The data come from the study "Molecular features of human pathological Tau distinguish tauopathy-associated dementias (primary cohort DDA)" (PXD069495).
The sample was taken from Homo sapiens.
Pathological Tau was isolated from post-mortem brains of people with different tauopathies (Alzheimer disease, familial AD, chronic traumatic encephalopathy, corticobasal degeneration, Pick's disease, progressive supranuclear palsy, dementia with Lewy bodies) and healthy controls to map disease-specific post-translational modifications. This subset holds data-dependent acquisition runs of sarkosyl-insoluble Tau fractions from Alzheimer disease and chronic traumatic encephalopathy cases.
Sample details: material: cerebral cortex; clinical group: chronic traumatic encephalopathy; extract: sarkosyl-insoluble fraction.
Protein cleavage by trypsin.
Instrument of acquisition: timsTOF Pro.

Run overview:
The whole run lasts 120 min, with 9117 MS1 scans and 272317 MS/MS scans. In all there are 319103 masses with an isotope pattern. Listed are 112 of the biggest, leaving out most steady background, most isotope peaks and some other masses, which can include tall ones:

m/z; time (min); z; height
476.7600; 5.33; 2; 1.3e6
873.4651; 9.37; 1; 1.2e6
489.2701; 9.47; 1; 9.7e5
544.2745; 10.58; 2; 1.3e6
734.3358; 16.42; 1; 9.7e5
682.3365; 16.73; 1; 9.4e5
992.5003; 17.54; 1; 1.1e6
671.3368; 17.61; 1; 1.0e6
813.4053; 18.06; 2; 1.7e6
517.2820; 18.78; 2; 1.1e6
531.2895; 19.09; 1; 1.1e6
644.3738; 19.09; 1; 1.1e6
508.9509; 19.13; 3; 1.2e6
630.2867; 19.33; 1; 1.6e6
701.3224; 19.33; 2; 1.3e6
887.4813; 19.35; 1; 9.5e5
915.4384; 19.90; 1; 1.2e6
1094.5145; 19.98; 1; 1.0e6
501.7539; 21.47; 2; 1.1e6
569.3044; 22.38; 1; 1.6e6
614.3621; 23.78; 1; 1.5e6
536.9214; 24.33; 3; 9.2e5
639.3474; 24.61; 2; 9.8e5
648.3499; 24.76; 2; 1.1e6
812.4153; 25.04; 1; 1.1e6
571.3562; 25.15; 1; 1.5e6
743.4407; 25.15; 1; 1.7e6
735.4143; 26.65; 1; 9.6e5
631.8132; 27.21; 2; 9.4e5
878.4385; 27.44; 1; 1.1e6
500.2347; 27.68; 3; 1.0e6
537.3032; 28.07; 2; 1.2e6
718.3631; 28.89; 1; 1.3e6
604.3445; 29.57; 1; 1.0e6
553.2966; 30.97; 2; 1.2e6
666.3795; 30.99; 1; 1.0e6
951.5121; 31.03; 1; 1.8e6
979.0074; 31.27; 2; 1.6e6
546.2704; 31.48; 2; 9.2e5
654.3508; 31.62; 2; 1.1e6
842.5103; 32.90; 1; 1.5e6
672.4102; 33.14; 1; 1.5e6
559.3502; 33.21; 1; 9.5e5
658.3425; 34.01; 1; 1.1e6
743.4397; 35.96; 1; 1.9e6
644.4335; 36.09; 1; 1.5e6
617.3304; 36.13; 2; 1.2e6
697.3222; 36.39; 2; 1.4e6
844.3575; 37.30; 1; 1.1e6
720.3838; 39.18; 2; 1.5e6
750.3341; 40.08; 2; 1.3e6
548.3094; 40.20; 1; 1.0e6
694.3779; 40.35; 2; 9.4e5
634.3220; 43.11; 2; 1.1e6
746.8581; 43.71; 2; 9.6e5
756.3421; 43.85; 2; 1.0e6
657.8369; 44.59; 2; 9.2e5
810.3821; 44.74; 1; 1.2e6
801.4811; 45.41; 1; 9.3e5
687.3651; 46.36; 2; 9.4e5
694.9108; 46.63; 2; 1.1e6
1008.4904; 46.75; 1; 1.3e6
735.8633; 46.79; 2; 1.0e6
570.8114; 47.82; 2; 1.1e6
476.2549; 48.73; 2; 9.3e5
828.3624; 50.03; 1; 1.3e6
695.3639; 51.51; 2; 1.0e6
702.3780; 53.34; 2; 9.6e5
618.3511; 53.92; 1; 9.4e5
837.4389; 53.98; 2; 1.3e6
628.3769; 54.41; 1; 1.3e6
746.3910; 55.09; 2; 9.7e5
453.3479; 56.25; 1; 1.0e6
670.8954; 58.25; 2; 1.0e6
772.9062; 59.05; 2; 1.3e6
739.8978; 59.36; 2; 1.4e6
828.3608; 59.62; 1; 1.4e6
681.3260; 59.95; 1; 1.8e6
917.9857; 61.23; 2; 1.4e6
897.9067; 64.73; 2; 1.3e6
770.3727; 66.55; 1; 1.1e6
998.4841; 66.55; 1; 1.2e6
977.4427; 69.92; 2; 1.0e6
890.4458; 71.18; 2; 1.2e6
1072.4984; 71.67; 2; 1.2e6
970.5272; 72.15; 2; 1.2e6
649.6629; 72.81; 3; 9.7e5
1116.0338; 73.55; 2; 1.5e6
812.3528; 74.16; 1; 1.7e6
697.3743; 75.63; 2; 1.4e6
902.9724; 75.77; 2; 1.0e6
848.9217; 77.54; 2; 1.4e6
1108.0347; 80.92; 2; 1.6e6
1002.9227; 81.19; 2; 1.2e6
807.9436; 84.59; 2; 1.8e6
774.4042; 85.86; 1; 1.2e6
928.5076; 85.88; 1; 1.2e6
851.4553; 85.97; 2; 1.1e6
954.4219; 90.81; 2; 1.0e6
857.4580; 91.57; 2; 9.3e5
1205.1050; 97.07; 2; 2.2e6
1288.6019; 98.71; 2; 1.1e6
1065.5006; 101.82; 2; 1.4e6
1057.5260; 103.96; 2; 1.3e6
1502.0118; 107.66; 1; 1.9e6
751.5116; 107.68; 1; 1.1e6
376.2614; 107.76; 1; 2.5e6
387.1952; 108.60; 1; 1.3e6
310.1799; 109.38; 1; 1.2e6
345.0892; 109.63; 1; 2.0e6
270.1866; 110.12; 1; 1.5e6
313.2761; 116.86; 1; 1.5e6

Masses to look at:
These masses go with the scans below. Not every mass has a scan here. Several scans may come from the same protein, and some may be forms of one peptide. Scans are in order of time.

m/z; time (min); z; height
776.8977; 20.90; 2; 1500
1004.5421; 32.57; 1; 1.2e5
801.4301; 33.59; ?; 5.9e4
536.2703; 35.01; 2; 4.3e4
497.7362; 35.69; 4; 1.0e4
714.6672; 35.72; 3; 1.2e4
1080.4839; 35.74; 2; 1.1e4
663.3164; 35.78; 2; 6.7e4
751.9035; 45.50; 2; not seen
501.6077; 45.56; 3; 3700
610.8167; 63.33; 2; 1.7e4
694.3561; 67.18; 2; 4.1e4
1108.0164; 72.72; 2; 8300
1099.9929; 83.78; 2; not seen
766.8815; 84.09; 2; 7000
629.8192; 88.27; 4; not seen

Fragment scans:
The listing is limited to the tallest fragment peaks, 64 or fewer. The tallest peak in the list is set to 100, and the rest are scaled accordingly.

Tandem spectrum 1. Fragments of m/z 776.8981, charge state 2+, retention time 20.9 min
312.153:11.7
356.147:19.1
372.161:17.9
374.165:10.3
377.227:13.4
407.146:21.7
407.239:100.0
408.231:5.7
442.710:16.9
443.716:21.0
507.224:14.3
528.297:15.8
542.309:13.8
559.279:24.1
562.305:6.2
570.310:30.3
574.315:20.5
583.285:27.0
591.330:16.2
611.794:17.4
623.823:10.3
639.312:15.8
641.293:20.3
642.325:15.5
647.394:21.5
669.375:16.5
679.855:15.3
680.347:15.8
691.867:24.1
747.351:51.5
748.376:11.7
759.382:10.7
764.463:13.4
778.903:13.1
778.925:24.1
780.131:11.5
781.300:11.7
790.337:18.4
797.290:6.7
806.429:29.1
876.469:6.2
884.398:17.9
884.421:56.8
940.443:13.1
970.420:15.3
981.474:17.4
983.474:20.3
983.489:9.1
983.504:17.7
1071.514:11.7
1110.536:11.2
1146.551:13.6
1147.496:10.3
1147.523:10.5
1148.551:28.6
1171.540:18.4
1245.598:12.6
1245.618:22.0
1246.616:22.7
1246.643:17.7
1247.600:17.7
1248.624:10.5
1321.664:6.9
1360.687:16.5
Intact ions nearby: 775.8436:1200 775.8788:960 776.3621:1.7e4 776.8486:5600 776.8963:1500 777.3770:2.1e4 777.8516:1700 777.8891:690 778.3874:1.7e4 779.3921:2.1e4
Fragment ions: 407.239 is b4, 884.421 is y8, 747.351 is y7, 570.310 is b5, 806.429 is b7, 1148.551 is b10-NH3, 583.285 is b10²⁺, 1246.616 is y11+i, 1245.618 is y11, 611.794 is b11²⁺, 442.710 is y8²⁺, 669.375 is b6, 679.855 is y12²⁺, 542.309 is a5, 1146.551 is y10, 748.376 is y13²⁺, 983.489 is y9, 1321.664 is b12
Ranked matches:
1) GHIVYVHC[Propionamide]NAGVGR, probability 0.99
Protein: Laforin (EPM2A, O95278)

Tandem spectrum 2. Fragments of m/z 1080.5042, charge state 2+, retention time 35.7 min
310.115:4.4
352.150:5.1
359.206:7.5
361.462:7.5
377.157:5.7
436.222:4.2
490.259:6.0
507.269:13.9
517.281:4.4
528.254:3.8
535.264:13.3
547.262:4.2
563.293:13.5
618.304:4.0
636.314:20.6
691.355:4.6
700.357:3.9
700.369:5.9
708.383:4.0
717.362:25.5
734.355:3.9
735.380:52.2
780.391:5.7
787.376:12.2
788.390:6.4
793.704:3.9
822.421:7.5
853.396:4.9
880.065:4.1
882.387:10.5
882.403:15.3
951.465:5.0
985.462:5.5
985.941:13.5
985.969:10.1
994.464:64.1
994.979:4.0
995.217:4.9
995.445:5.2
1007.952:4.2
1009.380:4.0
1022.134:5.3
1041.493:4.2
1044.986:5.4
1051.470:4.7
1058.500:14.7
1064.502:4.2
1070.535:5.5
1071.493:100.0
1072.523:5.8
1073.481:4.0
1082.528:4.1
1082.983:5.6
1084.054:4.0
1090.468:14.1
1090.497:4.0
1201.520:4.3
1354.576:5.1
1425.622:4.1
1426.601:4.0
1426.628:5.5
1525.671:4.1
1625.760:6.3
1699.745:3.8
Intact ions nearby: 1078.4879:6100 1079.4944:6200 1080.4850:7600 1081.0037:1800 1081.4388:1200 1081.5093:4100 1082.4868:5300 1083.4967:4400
Fragment ions: 1071.493 is parent-H2O²⁺, 994.464 is y17²⁺, 735.380 is b7, 717.362 is b7-H2O, 636.314 is b6, 1090.468 is y9, 507.269 is a5, 563.293 is y5, 985.941 is y17-NH3²⁺, 535.264 is b5, 787.376 is y7, 985.969 is y17-H2O²⁺+i, 359.206 is y3, 822.421 is b8, 1625.760 is y14, 1070.535 is b10, 985.462 is y17-H2O²⁺, 1426.628 is y12+i, 1044.986 is y18²⁺, 951.465 is b9-H2O, 1425.622 is y12, 618.304 is b6-H2O, 700.357 is y6
Ranked matches:
1) ATPQHTVSFTC[Propionamide]ESHGFSPR, probability 0.99
Protein: Tyrosine-protein phosphatase non-receptor type substrate 1 (SIRPA, P78324) (or a close relative)

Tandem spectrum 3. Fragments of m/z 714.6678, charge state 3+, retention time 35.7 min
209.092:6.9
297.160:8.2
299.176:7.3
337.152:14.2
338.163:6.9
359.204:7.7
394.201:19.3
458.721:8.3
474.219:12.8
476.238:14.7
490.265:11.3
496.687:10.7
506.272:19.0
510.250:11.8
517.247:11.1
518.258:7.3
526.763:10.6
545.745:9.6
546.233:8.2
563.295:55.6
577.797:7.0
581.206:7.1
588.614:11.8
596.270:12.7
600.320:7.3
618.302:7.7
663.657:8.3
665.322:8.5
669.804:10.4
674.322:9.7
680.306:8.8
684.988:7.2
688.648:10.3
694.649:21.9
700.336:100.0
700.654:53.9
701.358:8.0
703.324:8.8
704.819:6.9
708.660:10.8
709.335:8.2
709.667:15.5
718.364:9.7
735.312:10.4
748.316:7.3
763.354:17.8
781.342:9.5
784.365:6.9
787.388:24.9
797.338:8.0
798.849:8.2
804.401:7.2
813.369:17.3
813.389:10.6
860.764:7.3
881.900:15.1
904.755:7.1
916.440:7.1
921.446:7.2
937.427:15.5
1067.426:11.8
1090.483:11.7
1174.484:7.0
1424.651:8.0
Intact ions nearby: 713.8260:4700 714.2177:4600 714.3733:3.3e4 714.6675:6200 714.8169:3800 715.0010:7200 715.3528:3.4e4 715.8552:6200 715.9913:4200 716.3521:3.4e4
Compared with scan 2, this peptide measures about 18.01 Da lighter. Recurring here: that scan's y3, y5, y7 and y9. Shifted by that mass: that scan's b5 to 517.247, b6 to 618.302, b8 to 804.401.
Fragment ions: 700.336 is b7-NH3, 563.295 is y5, 787.388 is y7, 394.201 is y7²⁺, 506.272 is y4, 813.369 is y14²⁺, 937.427 is y16-NH3²⁺, 881.900 is y15²⁺, 476.238 is b9²⁺, 596.270 is y10²⁺, 1090.483 is y9, 517.247 is b5, 708.660 is parent-H2O³⁺, 526.763 is b10²⁺, 669.804 is y11²⁺, 545.745 is y9²⁺, 781.342 is b14-H2O²⁺, 458.721 is y8²⁺, 1424.651 is b13-H2O, 359.204 is y3, 618.302 is b6, 518.258 is b10-NH3²⁺, 804.401 is b8, 916.440 is y8, 1174.484 is y10-NH3
Ranked matches:
1) AT[Dehydrated]PQHTVSFTC[Propionamide]ESHGFSPR, probability 0.85
2) anything else, probability 0.15
Protein: Tyrosine-protein phosphatase non-receptor type substrate 1 (SIRPA, P78324) (or a close relative)

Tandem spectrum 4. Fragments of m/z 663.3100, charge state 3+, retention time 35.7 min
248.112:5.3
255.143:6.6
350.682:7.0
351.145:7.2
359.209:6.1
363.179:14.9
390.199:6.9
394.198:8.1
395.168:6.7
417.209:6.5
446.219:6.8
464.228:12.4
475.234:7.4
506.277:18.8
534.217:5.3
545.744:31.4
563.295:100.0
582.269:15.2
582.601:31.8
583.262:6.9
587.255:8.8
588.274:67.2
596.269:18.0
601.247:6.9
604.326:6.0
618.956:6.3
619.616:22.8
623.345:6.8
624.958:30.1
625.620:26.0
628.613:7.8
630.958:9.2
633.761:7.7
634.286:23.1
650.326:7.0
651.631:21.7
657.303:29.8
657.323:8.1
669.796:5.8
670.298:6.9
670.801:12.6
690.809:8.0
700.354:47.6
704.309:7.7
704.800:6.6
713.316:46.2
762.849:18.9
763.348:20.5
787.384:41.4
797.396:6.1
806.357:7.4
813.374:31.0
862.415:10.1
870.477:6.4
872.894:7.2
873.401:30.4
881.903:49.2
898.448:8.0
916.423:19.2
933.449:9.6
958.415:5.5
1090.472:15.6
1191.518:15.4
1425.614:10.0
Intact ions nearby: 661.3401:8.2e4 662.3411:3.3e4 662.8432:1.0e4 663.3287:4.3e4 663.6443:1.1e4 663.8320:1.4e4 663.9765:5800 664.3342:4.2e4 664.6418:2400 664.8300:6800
Against scan 2, this peptide measures about 172.09 Da lighter. Recurring here: scan 2's y3, y6, y7 and y9. Moved by the same mass: scan 2's b5 to 363.179 (b3 here), b6 to 464.228 (b4 here), b7 to 563.295 (b5 here), b8 to 650.326 (b6 here), b10 to 898.448 (b8 here).
Fragment ions: 563.295 is b5, 588.274 is y15³⁺, 881.903 is y15²⁺, 700.354 is y6, 713.316 is b12²⁺, 787.384 is y7, 545.744 is y9²⁺, 813.374 is y14²⁺, 873.401 is y15-NH3²⁺, 657.303 is parent-H2O³⁺, 763.348 is y13²⁺+i, 916.423 is y8, 762.849 is y13²⁺, 506.277 is y4, 596.269 is y10²⁺, 1090.472 is y9, 1191.518 is y10, 363.179 is b3, 464.228 is b4, 1425.614 is b12, 630.958 is y16³⁺, 587.255 is y10-H2O²⁺, 394.198 is y7²⁺, 898.448 is b8, 704.309 is b12-H2O²⁺, 806.357 is b14-H2O²⁺, 872.894 is y15-H2O²⁺, 350.682 is y6²⁺, 650.326 is b6, 670.298 is y11²⁺+i, 390.199 is b7-H2O²⁺, 446.219 is b4-H2O, 255.143 is y2-NH3, 704.800 is b12-NH3²⁺, 797.396 is b7, 359.209 is y3, 669.796 is y11²⁺
Ranked matches:
1) PQHTVSFTC[Propionamide]ESHGFSPR, probability 0.99
Protein: Tyrosine-protein phosphatase non-receptor type substrate 1 (SIRPA, P78324) (or a close relative)

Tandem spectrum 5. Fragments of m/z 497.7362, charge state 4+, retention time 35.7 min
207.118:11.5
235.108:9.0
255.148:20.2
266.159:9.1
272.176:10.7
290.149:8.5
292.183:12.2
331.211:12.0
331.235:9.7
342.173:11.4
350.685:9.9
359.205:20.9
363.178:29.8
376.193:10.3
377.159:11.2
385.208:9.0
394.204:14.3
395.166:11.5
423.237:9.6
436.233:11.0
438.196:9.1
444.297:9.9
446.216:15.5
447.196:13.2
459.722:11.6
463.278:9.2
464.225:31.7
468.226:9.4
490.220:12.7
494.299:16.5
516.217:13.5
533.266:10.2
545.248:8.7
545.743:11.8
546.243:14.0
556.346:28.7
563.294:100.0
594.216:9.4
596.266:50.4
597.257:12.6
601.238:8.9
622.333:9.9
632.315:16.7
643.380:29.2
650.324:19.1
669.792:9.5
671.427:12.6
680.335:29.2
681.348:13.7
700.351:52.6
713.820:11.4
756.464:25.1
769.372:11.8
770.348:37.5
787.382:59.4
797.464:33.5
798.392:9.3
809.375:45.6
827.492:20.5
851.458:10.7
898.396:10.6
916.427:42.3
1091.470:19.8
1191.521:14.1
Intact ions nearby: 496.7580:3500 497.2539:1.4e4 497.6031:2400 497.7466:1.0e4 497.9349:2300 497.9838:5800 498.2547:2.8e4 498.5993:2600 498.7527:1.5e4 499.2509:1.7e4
The same neutral mass as scan 4, in a different charge state and at about the same time. Shared peaks include that scan's y6, y6²⁺, y7, y8, y9²⁺, y10, y10²⁺ and y11²⁺.
Fragment ions: 563.294 is b5, 787.382 is y7, 700.351 is y6, 596.266 is y10²⁺, 916.427 is y8, 770.348 is y7-NH3, 464.225 is b4, 363.178 is b3, 359.205 is y3, 255.148 is y2-NH3, 650.324 is b6, 632.315 is b6-H2O, 446.216 is b4-H2O, 1191.521 is y10, 546.243 is y9²⁺+i, 447.196 is b4-NH3, 769.372 is y7-H2O, 545.743 is y9²⁺, 342.173 is y3-NH3, 436.233 is a4, 272.176 is y2, 898.396 is b16-H2O²⁺, 622.333 is a6, 350.685 is y6²⁺, 669.792 is y11²⁺, 235.108 is internal SF
Ranked matches:
1) PQHTVSFTC[Propionamide]ESHGFSPR, probability 0.99
Protein: Tyrosine-protein phosphatase non-receptor type substrate 1 (SIRPA, P78324) (or a close relative)

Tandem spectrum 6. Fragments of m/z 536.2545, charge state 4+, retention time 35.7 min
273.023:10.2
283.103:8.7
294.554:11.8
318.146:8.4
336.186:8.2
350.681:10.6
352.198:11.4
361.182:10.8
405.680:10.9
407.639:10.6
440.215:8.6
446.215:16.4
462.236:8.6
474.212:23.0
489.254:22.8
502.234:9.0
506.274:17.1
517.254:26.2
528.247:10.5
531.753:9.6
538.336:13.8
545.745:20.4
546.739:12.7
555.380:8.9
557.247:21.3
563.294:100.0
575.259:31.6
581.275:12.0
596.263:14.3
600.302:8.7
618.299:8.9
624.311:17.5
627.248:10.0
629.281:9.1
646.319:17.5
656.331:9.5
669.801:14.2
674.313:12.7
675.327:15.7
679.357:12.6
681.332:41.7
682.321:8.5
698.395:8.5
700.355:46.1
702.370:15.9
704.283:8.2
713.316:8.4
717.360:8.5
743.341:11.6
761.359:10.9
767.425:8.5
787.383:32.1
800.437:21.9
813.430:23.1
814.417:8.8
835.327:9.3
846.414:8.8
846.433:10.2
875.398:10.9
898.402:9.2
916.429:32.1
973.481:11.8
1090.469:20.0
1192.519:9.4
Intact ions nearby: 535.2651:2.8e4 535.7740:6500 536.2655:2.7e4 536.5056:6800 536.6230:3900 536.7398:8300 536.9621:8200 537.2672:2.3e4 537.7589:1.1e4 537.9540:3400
The same neutral mass as scan 3, at another charge and at about the same time. The peaks in common include that scan's y4, y5, y7, y8, y9, y9²⁺, y10²⁺ and y11²⁺.
Fragment ions: 563.294 is y5, 700.355 is y6, 916.429 is y8, 787.383 is y7, 517.254 is b5, 489.254 is y4-NH3, 545.745 is y9²⁺, 1090.469 is y9, 506.274 is y4, 446.215 is internal T[Dehydrated]PQH, 596.263 is y10²⁺, 669.801 is y11²⁺, 350.681 is y6²⁺, 531.753 is parent-H2O⁴⁺, 618.299 is b6, 717.360 is b7, 713.316 is y12²⁺
Ranked matches:
1) AT[Dehydrated]PQHTVSFTC[Propionamide]ESHGFSPR, probability 0.70
2) ATPQHT[Dehydrated]VSFTC[Propionamide]ESHGFSPR, probability 0.15
3) anything else, probability 0.15
Localization is not certain.
Protein: Tyrosine-protein phosphatase non-receptor type substrate 1 (SIRPA, P78324) (or a close relative)

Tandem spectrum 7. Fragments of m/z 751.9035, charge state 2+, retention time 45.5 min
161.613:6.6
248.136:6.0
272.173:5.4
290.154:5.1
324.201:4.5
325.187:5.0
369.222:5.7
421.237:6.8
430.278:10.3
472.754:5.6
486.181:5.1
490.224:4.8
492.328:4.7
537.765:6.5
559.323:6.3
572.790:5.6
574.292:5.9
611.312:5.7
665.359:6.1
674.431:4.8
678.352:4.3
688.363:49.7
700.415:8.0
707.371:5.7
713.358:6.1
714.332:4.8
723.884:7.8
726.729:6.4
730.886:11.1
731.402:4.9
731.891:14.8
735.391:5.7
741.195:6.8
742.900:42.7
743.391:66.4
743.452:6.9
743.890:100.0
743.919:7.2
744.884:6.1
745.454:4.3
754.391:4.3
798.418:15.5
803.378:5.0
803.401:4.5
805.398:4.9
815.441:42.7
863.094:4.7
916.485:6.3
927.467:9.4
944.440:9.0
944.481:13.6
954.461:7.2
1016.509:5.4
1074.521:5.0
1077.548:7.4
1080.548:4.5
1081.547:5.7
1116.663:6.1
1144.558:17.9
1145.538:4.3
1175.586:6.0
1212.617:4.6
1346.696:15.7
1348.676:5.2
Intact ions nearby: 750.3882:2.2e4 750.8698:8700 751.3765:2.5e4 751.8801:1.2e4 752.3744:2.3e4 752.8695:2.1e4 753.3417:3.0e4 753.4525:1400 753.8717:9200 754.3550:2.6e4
Fragment ions: 743.890 is parent-NH3²⁺+i, 743.391 is parent-NH3²⁺, 688.363 is y6, 742.900 is parent-H2O²⁺, 815.441 is b7, 1144.558 is b10, 1346.696 is y12, 798.418 is b7-NH3, 944.481 is b8, 430.278 is y4, 927.467 is b8-NH3, 700.415 is b6, 559.323 is y5, 916.485 is y8, 572.790 is b10²⁺, 472.754 is b8²⁺, 803.378 is y7
Ranked matches:
1) RPAVYIDEEALAR, probability 0.99
Protein: Laforin (EPM2A, O95278)

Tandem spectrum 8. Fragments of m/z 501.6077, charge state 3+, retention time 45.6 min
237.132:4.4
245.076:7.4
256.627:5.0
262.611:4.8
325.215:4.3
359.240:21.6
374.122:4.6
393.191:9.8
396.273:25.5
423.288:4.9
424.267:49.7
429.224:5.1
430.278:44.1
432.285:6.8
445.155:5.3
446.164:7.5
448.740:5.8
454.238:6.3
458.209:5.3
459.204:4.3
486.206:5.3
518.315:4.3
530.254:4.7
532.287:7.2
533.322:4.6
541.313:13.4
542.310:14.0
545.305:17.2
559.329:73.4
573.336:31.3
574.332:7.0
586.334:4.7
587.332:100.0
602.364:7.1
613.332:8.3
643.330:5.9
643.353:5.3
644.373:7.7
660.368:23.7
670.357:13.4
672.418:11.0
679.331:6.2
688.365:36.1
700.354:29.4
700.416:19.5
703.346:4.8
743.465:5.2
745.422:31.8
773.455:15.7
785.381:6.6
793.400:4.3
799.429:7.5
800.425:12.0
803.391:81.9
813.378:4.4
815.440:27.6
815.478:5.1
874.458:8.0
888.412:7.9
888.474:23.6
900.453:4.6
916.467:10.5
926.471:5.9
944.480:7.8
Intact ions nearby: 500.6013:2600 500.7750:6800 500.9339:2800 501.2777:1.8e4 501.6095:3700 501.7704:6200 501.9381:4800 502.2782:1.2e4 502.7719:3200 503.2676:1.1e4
Same neutral mass as scan 7, in a different charge state and at about the same time. Shared peaks include scan 7's b6, b7, b8, y4, y6, y7 and y8.
Fragment ions: 587.332 is b5, 803.391 is y7, 424.267 is b4, 430.278 is y4, 688.365 is y6, 815.440 is b7, 396.273 is a4, 359.240 is y3, 700.416 is b6, 541.313 is y5-H2O, 670.357 is y6-H2O, 672.418 is a6, 916.467 is y8, 393.191 is y7-H2O²⁺, 944.480 is b8, 245.076 is internal DE, 785.381 is y7-H2O, 926.471 is b8-H2O, 445.155 is internal DEEA, 374.122 is internal DEE, 237.132 is b2-NH3
Ranked matches:
1) RPAVYIDEEALAR, probability 0.99
Protein: Laforin (EPM2A, O95278)

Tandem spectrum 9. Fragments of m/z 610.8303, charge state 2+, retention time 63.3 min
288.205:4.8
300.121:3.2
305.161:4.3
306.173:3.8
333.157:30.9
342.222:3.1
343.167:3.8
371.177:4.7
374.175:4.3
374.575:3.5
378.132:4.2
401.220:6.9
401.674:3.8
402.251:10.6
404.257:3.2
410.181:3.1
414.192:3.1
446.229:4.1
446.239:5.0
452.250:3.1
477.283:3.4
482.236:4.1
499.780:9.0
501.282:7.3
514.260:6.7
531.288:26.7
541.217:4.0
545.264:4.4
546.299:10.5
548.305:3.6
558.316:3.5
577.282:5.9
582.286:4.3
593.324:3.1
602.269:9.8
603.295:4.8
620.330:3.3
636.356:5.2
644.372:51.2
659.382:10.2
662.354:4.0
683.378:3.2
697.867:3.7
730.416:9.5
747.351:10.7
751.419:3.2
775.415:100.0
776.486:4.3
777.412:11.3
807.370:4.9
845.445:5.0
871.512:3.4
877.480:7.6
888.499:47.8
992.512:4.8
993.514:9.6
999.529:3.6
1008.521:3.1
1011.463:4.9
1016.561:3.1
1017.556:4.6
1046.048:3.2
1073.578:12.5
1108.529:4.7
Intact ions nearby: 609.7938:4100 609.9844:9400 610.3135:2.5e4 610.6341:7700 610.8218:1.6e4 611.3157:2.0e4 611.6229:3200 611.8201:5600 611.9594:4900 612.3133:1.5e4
Fragment ions: 775.415 is y6, 644.372 is y5, 888.499 is y7, 333.157 is b3, 531.288 is y4, 1073.578 is y9, 402.251 is y3, 499.780 is y8-H2O²⁺, 514.260 is y4-NH3, 577.282 is b5, 446.239 is b4, 288.205 is y2, 374.175 is internal MIE, 305.161 is a3, 999.529 is y8-NH3, 1016.561 is y8
Ranked matches:
1) FGQIMIENLR, probability 0.99
Protein: Leucine carboxyl methyltransferase 1 (LCMT1, Q9UIC8)

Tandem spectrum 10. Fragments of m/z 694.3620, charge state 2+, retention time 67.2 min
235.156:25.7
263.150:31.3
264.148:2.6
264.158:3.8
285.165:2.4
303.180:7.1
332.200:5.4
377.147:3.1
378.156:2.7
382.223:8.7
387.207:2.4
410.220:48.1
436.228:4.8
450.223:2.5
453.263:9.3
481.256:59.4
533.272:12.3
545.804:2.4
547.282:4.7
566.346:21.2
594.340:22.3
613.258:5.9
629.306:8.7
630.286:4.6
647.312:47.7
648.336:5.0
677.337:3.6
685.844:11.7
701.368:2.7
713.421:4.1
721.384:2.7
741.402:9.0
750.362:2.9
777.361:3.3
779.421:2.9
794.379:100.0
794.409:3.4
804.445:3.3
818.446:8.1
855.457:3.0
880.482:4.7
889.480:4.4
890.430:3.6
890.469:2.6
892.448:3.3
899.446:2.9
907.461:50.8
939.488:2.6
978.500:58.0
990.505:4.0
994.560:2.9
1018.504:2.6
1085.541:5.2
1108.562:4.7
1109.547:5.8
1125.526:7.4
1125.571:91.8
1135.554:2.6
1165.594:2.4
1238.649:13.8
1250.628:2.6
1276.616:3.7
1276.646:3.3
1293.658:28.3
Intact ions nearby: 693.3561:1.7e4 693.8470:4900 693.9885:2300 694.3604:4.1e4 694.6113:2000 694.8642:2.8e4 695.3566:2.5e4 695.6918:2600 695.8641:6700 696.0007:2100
Fragment ions: 794.379 is y6, 1125.571 is y9, 481.256 is b4, 978.500 is y8, 907.461 is y7, 410.220 is b3, 647.312 is y5, 263.150 is b2, 235.156 is a2, 594.340 is b5, 566.346 is a5, 533.272 is y4, 685.844 is parent-NH3²⁺, 453.263 is a4, 741.402 is b6, 382.223 is a3, 629.306 is y5-H2O, 303.180 is y2, 1085.541 is b9, 630.286 is y5-NH3, 890.430 is y7-NH3, 777.361 is y6-NH3, 855.457 is b7, 285.165 is y2-H2O
Ranked matches:
1) [Delta:H(2)C(2)]-HVFAIFNTEQR, probability 0.85
2) anything else, probability 0.15
Protein: Dynamin-2 (DNM2, P50570)

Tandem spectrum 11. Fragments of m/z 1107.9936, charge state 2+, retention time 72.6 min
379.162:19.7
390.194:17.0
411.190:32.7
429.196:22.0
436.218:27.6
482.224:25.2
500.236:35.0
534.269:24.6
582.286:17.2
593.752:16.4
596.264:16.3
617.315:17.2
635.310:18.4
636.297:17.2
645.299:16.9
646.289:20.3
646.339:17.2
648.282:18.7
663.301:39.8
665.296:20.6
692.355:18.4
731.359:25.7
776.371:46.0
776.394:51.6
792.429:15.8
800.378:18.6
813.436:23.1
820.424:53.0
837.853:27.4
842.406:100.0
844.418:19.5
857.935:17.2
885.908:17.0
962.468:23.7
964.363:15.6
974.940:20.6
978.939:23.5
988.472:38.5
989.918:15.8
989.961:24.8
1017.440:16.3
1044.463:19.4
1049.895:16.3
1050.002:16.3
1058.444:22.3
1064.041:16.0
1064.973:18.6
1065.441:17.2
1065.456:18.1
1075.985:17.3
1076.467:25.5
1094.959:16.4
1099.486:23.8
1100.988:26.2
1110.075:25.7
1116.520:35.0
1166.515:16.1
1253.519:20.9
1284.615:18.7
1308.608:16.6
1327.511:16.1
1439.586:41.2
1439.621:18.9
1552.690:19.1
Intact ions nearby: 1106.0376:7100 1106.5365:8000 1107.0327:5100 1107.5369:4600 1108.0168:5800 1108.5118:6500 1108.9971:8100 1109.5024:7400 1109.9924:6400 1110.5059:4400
Fragment ions: 776.394 is b7, 1439.586 is y12, 663.301 is b6, 500.236 is b5, 411.190 is b4-H2O, 482.224 is b5-H2O, 1099.486 is parent-NH3²⁺, 962.468 is b8, 978.939 is y17²⁺, 429.196 is b4, 1253.519 is y11, 1552.690 is y13, 635.310 is a6, 645.299 is b6-H2O
Ranked matches:
1) EEGLAYIWM[Oxidation]PTPDM[Oxidation]STEGR, probability 0.90
Protein: Laforin (EPM2A, O95278)

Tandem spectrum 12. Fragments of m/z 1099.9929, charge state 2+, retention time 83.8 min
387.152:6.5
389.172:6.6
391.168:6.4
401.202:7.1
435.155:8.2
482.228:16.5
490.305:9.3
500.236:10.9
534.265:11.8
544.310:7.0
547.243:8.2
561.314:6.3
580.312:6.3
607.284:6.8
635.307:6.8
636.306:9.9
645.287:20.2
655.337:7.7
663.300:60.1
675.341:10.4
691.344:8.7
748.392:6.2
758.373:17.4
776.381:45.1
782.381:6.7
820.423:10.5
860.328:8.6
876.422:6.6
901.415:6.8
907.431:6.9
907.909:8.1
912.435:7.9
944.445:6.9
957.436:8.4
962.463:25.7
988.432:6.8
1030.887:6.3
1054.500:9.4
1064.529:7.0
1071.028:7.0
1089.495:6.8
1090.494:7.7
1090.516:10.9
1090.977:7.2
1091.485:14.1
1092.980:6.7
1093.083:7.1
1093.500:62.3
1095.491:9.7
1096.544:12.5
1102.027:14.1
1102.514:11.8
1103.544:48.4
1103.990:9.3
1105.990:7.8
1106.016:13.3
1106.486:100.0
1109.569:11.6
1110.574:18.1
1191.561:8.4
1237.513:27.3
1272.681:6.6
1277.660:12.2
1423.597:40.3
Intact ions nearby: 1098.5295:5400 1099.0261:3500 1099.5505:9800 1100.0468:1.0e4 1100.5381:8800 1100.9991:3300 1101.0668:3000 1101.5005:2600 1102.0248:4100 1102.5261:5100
Relative to scan 11, the neutral mass is about 16.00 Da lighter. Recurring here: that scan's b5, b6, b7 and b8. Shifted by that mass: that scan's y11 to 1237.513, y12 to 1423.597.
Fragment ions: 1106.486 is y10, 1093.500 is b9, 663.300 is b6, 776.381 is b7, 1423.597 is y12, 1237.513 is y11, 962.463 is b8, 645.287 is b6-H2O, 758.373 is b7-H2O, 482.228 is b5-H2O, 1091.485 is parent-NH3²⁺, 500.236 is b5, 1090.977 is parent-H2O²⁺, 944.445 is b8-H2O, 635.307 is a6, 748.392 is a7
Ranked matches:
1) EEGLAYIWMPTPDM[Oxidation]STEGR, probability 0.85
2) anything else, probability 0.15
Protein: Laforin (EPM2A, O95278)

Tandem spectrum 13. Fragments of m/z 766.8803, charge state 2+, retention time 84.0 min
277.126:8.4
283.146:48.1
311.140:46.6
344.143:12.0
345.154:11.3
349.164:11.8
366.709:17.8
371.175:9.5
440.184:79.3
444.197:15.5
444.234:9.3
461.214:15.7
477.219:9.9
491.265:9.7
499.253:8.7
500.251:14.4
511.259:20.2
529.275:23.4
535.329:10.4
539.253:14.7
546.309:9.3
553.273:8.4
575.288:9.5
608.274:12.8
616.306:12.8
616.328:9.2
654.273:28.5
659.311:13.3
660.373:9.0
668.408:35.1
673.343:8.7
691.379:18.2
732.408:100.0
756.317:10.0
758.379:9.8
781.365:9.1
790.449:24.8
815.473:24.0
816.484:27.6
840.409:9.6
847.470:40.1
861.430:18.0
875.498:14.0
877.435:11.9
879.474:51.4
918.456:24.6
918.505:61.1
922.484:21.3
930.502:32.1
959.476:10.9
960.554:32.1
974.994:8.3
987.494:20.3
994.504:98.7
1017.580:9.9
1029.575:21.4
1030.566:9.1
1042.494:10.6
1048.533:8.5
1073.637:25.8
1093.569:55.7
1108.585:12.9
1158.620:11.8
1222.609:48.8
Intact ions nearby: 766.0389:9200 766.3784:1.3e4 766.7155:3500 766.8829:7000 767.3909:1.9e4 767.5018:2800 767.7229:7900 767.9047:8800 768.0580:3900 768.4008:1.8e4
Fragment ions: 732.408 is y6, 994.504 is y8, 440.184 is b3, 1093.569 is y9, 879.474 is y7, 1222.609 is y10, 283.146 is a2, 311.140 is b2, 668.408 is y6-CH4SO, 930.502 is y8-CH4SO, 654.273 is b5, 815.473 is y7-CH4SO, 1029.575 is y9-CH4SO, 511.259 is a4, 366.709 is y6²⁺, 539.253 is b4, 344.143 is internal EVD, 1158.620 is y10-CH4SO
Ranked matches:
1) YFEVDFPM[Oxidation]IVTR, probability 0.90
Protein: Leucine carboxyl methyltransferase 1 (LCMT1, Q9UIC8)

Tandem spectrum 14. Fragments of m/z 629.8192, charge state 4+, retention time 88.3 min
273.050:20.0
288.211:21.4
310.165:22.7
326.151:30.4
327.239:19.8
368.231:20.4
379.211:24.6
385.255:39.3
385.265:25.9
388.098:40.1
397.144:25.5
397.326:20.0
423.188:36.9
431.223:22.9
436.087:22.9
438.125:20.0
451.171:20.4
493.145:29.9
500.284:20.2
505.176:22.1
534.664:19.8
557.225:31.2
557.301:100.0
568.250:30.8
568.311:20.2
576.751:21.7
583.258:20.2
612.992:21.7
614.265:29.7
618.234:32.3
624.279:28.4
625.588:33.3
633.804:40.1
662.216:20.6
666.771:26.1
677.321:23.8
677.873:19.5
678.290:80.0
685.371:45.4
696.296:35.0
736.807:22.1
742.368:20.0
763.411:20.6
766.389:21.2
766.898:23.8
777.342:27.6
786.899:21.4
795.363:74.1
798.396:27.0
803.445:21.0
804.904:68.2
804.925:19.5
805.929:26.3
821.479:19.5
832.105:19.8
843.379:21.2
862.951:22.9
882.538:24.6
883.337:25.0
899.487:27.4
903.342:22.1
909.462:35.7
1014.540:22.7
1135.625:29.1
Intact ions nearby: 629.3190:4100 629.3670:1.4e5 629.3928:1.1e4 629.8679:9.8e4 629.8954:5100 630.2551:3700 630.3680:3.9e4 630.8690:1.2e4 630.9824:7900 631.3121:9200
Fragment ions: 557.301 is y5, 678.290 is b6-H2O, 795.363 is b7, 804.904 is y14²⁺, 685.371 is y6, 385.255 is y3, 696.296 is b6, 1135.625 is y10, 777.342 is b7-H2O, 899.487 is y8, 379.211 is y10³⁺, 368.231 is y3-NH3, 500.284 is y4, 568.311 is y10²⁺
Ranked matches:
1) EDVHSQVIC[Propionamide]EVAHVTLQGDPLR, probability 0.90
Protein: Tyrosine-protein phosphatase non-receptor type substrate 1 (SIRPA, P78324) (or a close relative)

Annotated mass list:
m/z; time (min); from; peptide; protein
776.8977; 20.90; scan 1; GHIVYVHC[Propionamide]NAGVGR; EPM2A
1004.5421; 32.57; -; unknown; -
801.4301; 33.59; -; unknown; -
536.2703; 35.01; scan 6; AT[Dehydrated]PQHTVSFTC[Propionamide]ESHGFSPR (site uncertain); SIRPA (or a close relative)
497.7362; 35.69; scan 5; PQHTVSFTC[Propionamide]ESHGFSPR; SIRPA (or a close relative)
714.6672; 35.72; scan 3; AT[Dehydrated]PQHTVSFTC[Propionamide]ESHGFSPR; SIRPA (or a close relative)
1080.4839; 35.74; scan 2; ATPQHTVSFTC[Propionamide]ESHGFSPR; SIRPA (or a close relative)
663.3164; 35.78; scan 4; PQHTVSFTC[Propionamide]ESHGFSPR; SIRPA (or a close relative)
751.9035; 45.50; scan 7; RPAVYIDEEALAR; EPM2A
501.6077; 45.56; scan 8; RPAVYIDEEALAR; EPM2A
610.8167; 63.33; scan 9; FGQIMIENLR; LCMT1
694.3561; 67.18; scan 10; [Delta:H(2)C(2)]-HVFAIFNTEQR; DNM2
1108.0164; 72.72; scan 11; EEGLAYIWM[Oxidation]PTPDM[Oxidation]STEGR; EPM2A
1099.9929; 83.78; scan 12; EEGLAYIWMPTPDM[Oxidation]STEGR; EPM2A
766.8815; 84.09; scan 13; YFEVDFPM[Oxidation]IVTR; LCMT1
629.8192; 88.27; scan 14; EDVHSQVIC[Propionamide]EVAHVTLQGDPLR; SIRPA (or a close relative)

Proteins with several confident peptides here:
- Scans 1, 7, 8, 11 and 12: 3 peptides of Laforin (EPM2A, O95278). These scans cover residues 223-241, 259-272 and 300-312 of its 331 residues.
- Scans 2, 3, 4, 5, 6 and 14: 3 peptides of Tyrosine-protein phosphatase non-receptor type substrate 1 (SIRPA, P78324). These scans cover residues 160-178 and 220-241 of its 504 residues. Each could also come from a close relative.
- Scans 9 and 13: 2 peptides of Leucine carboxyl methyltransferase 1 (LCMT1, Q9UIC8). These scans cover residues 118-129 and 237-246 of its 334 residues.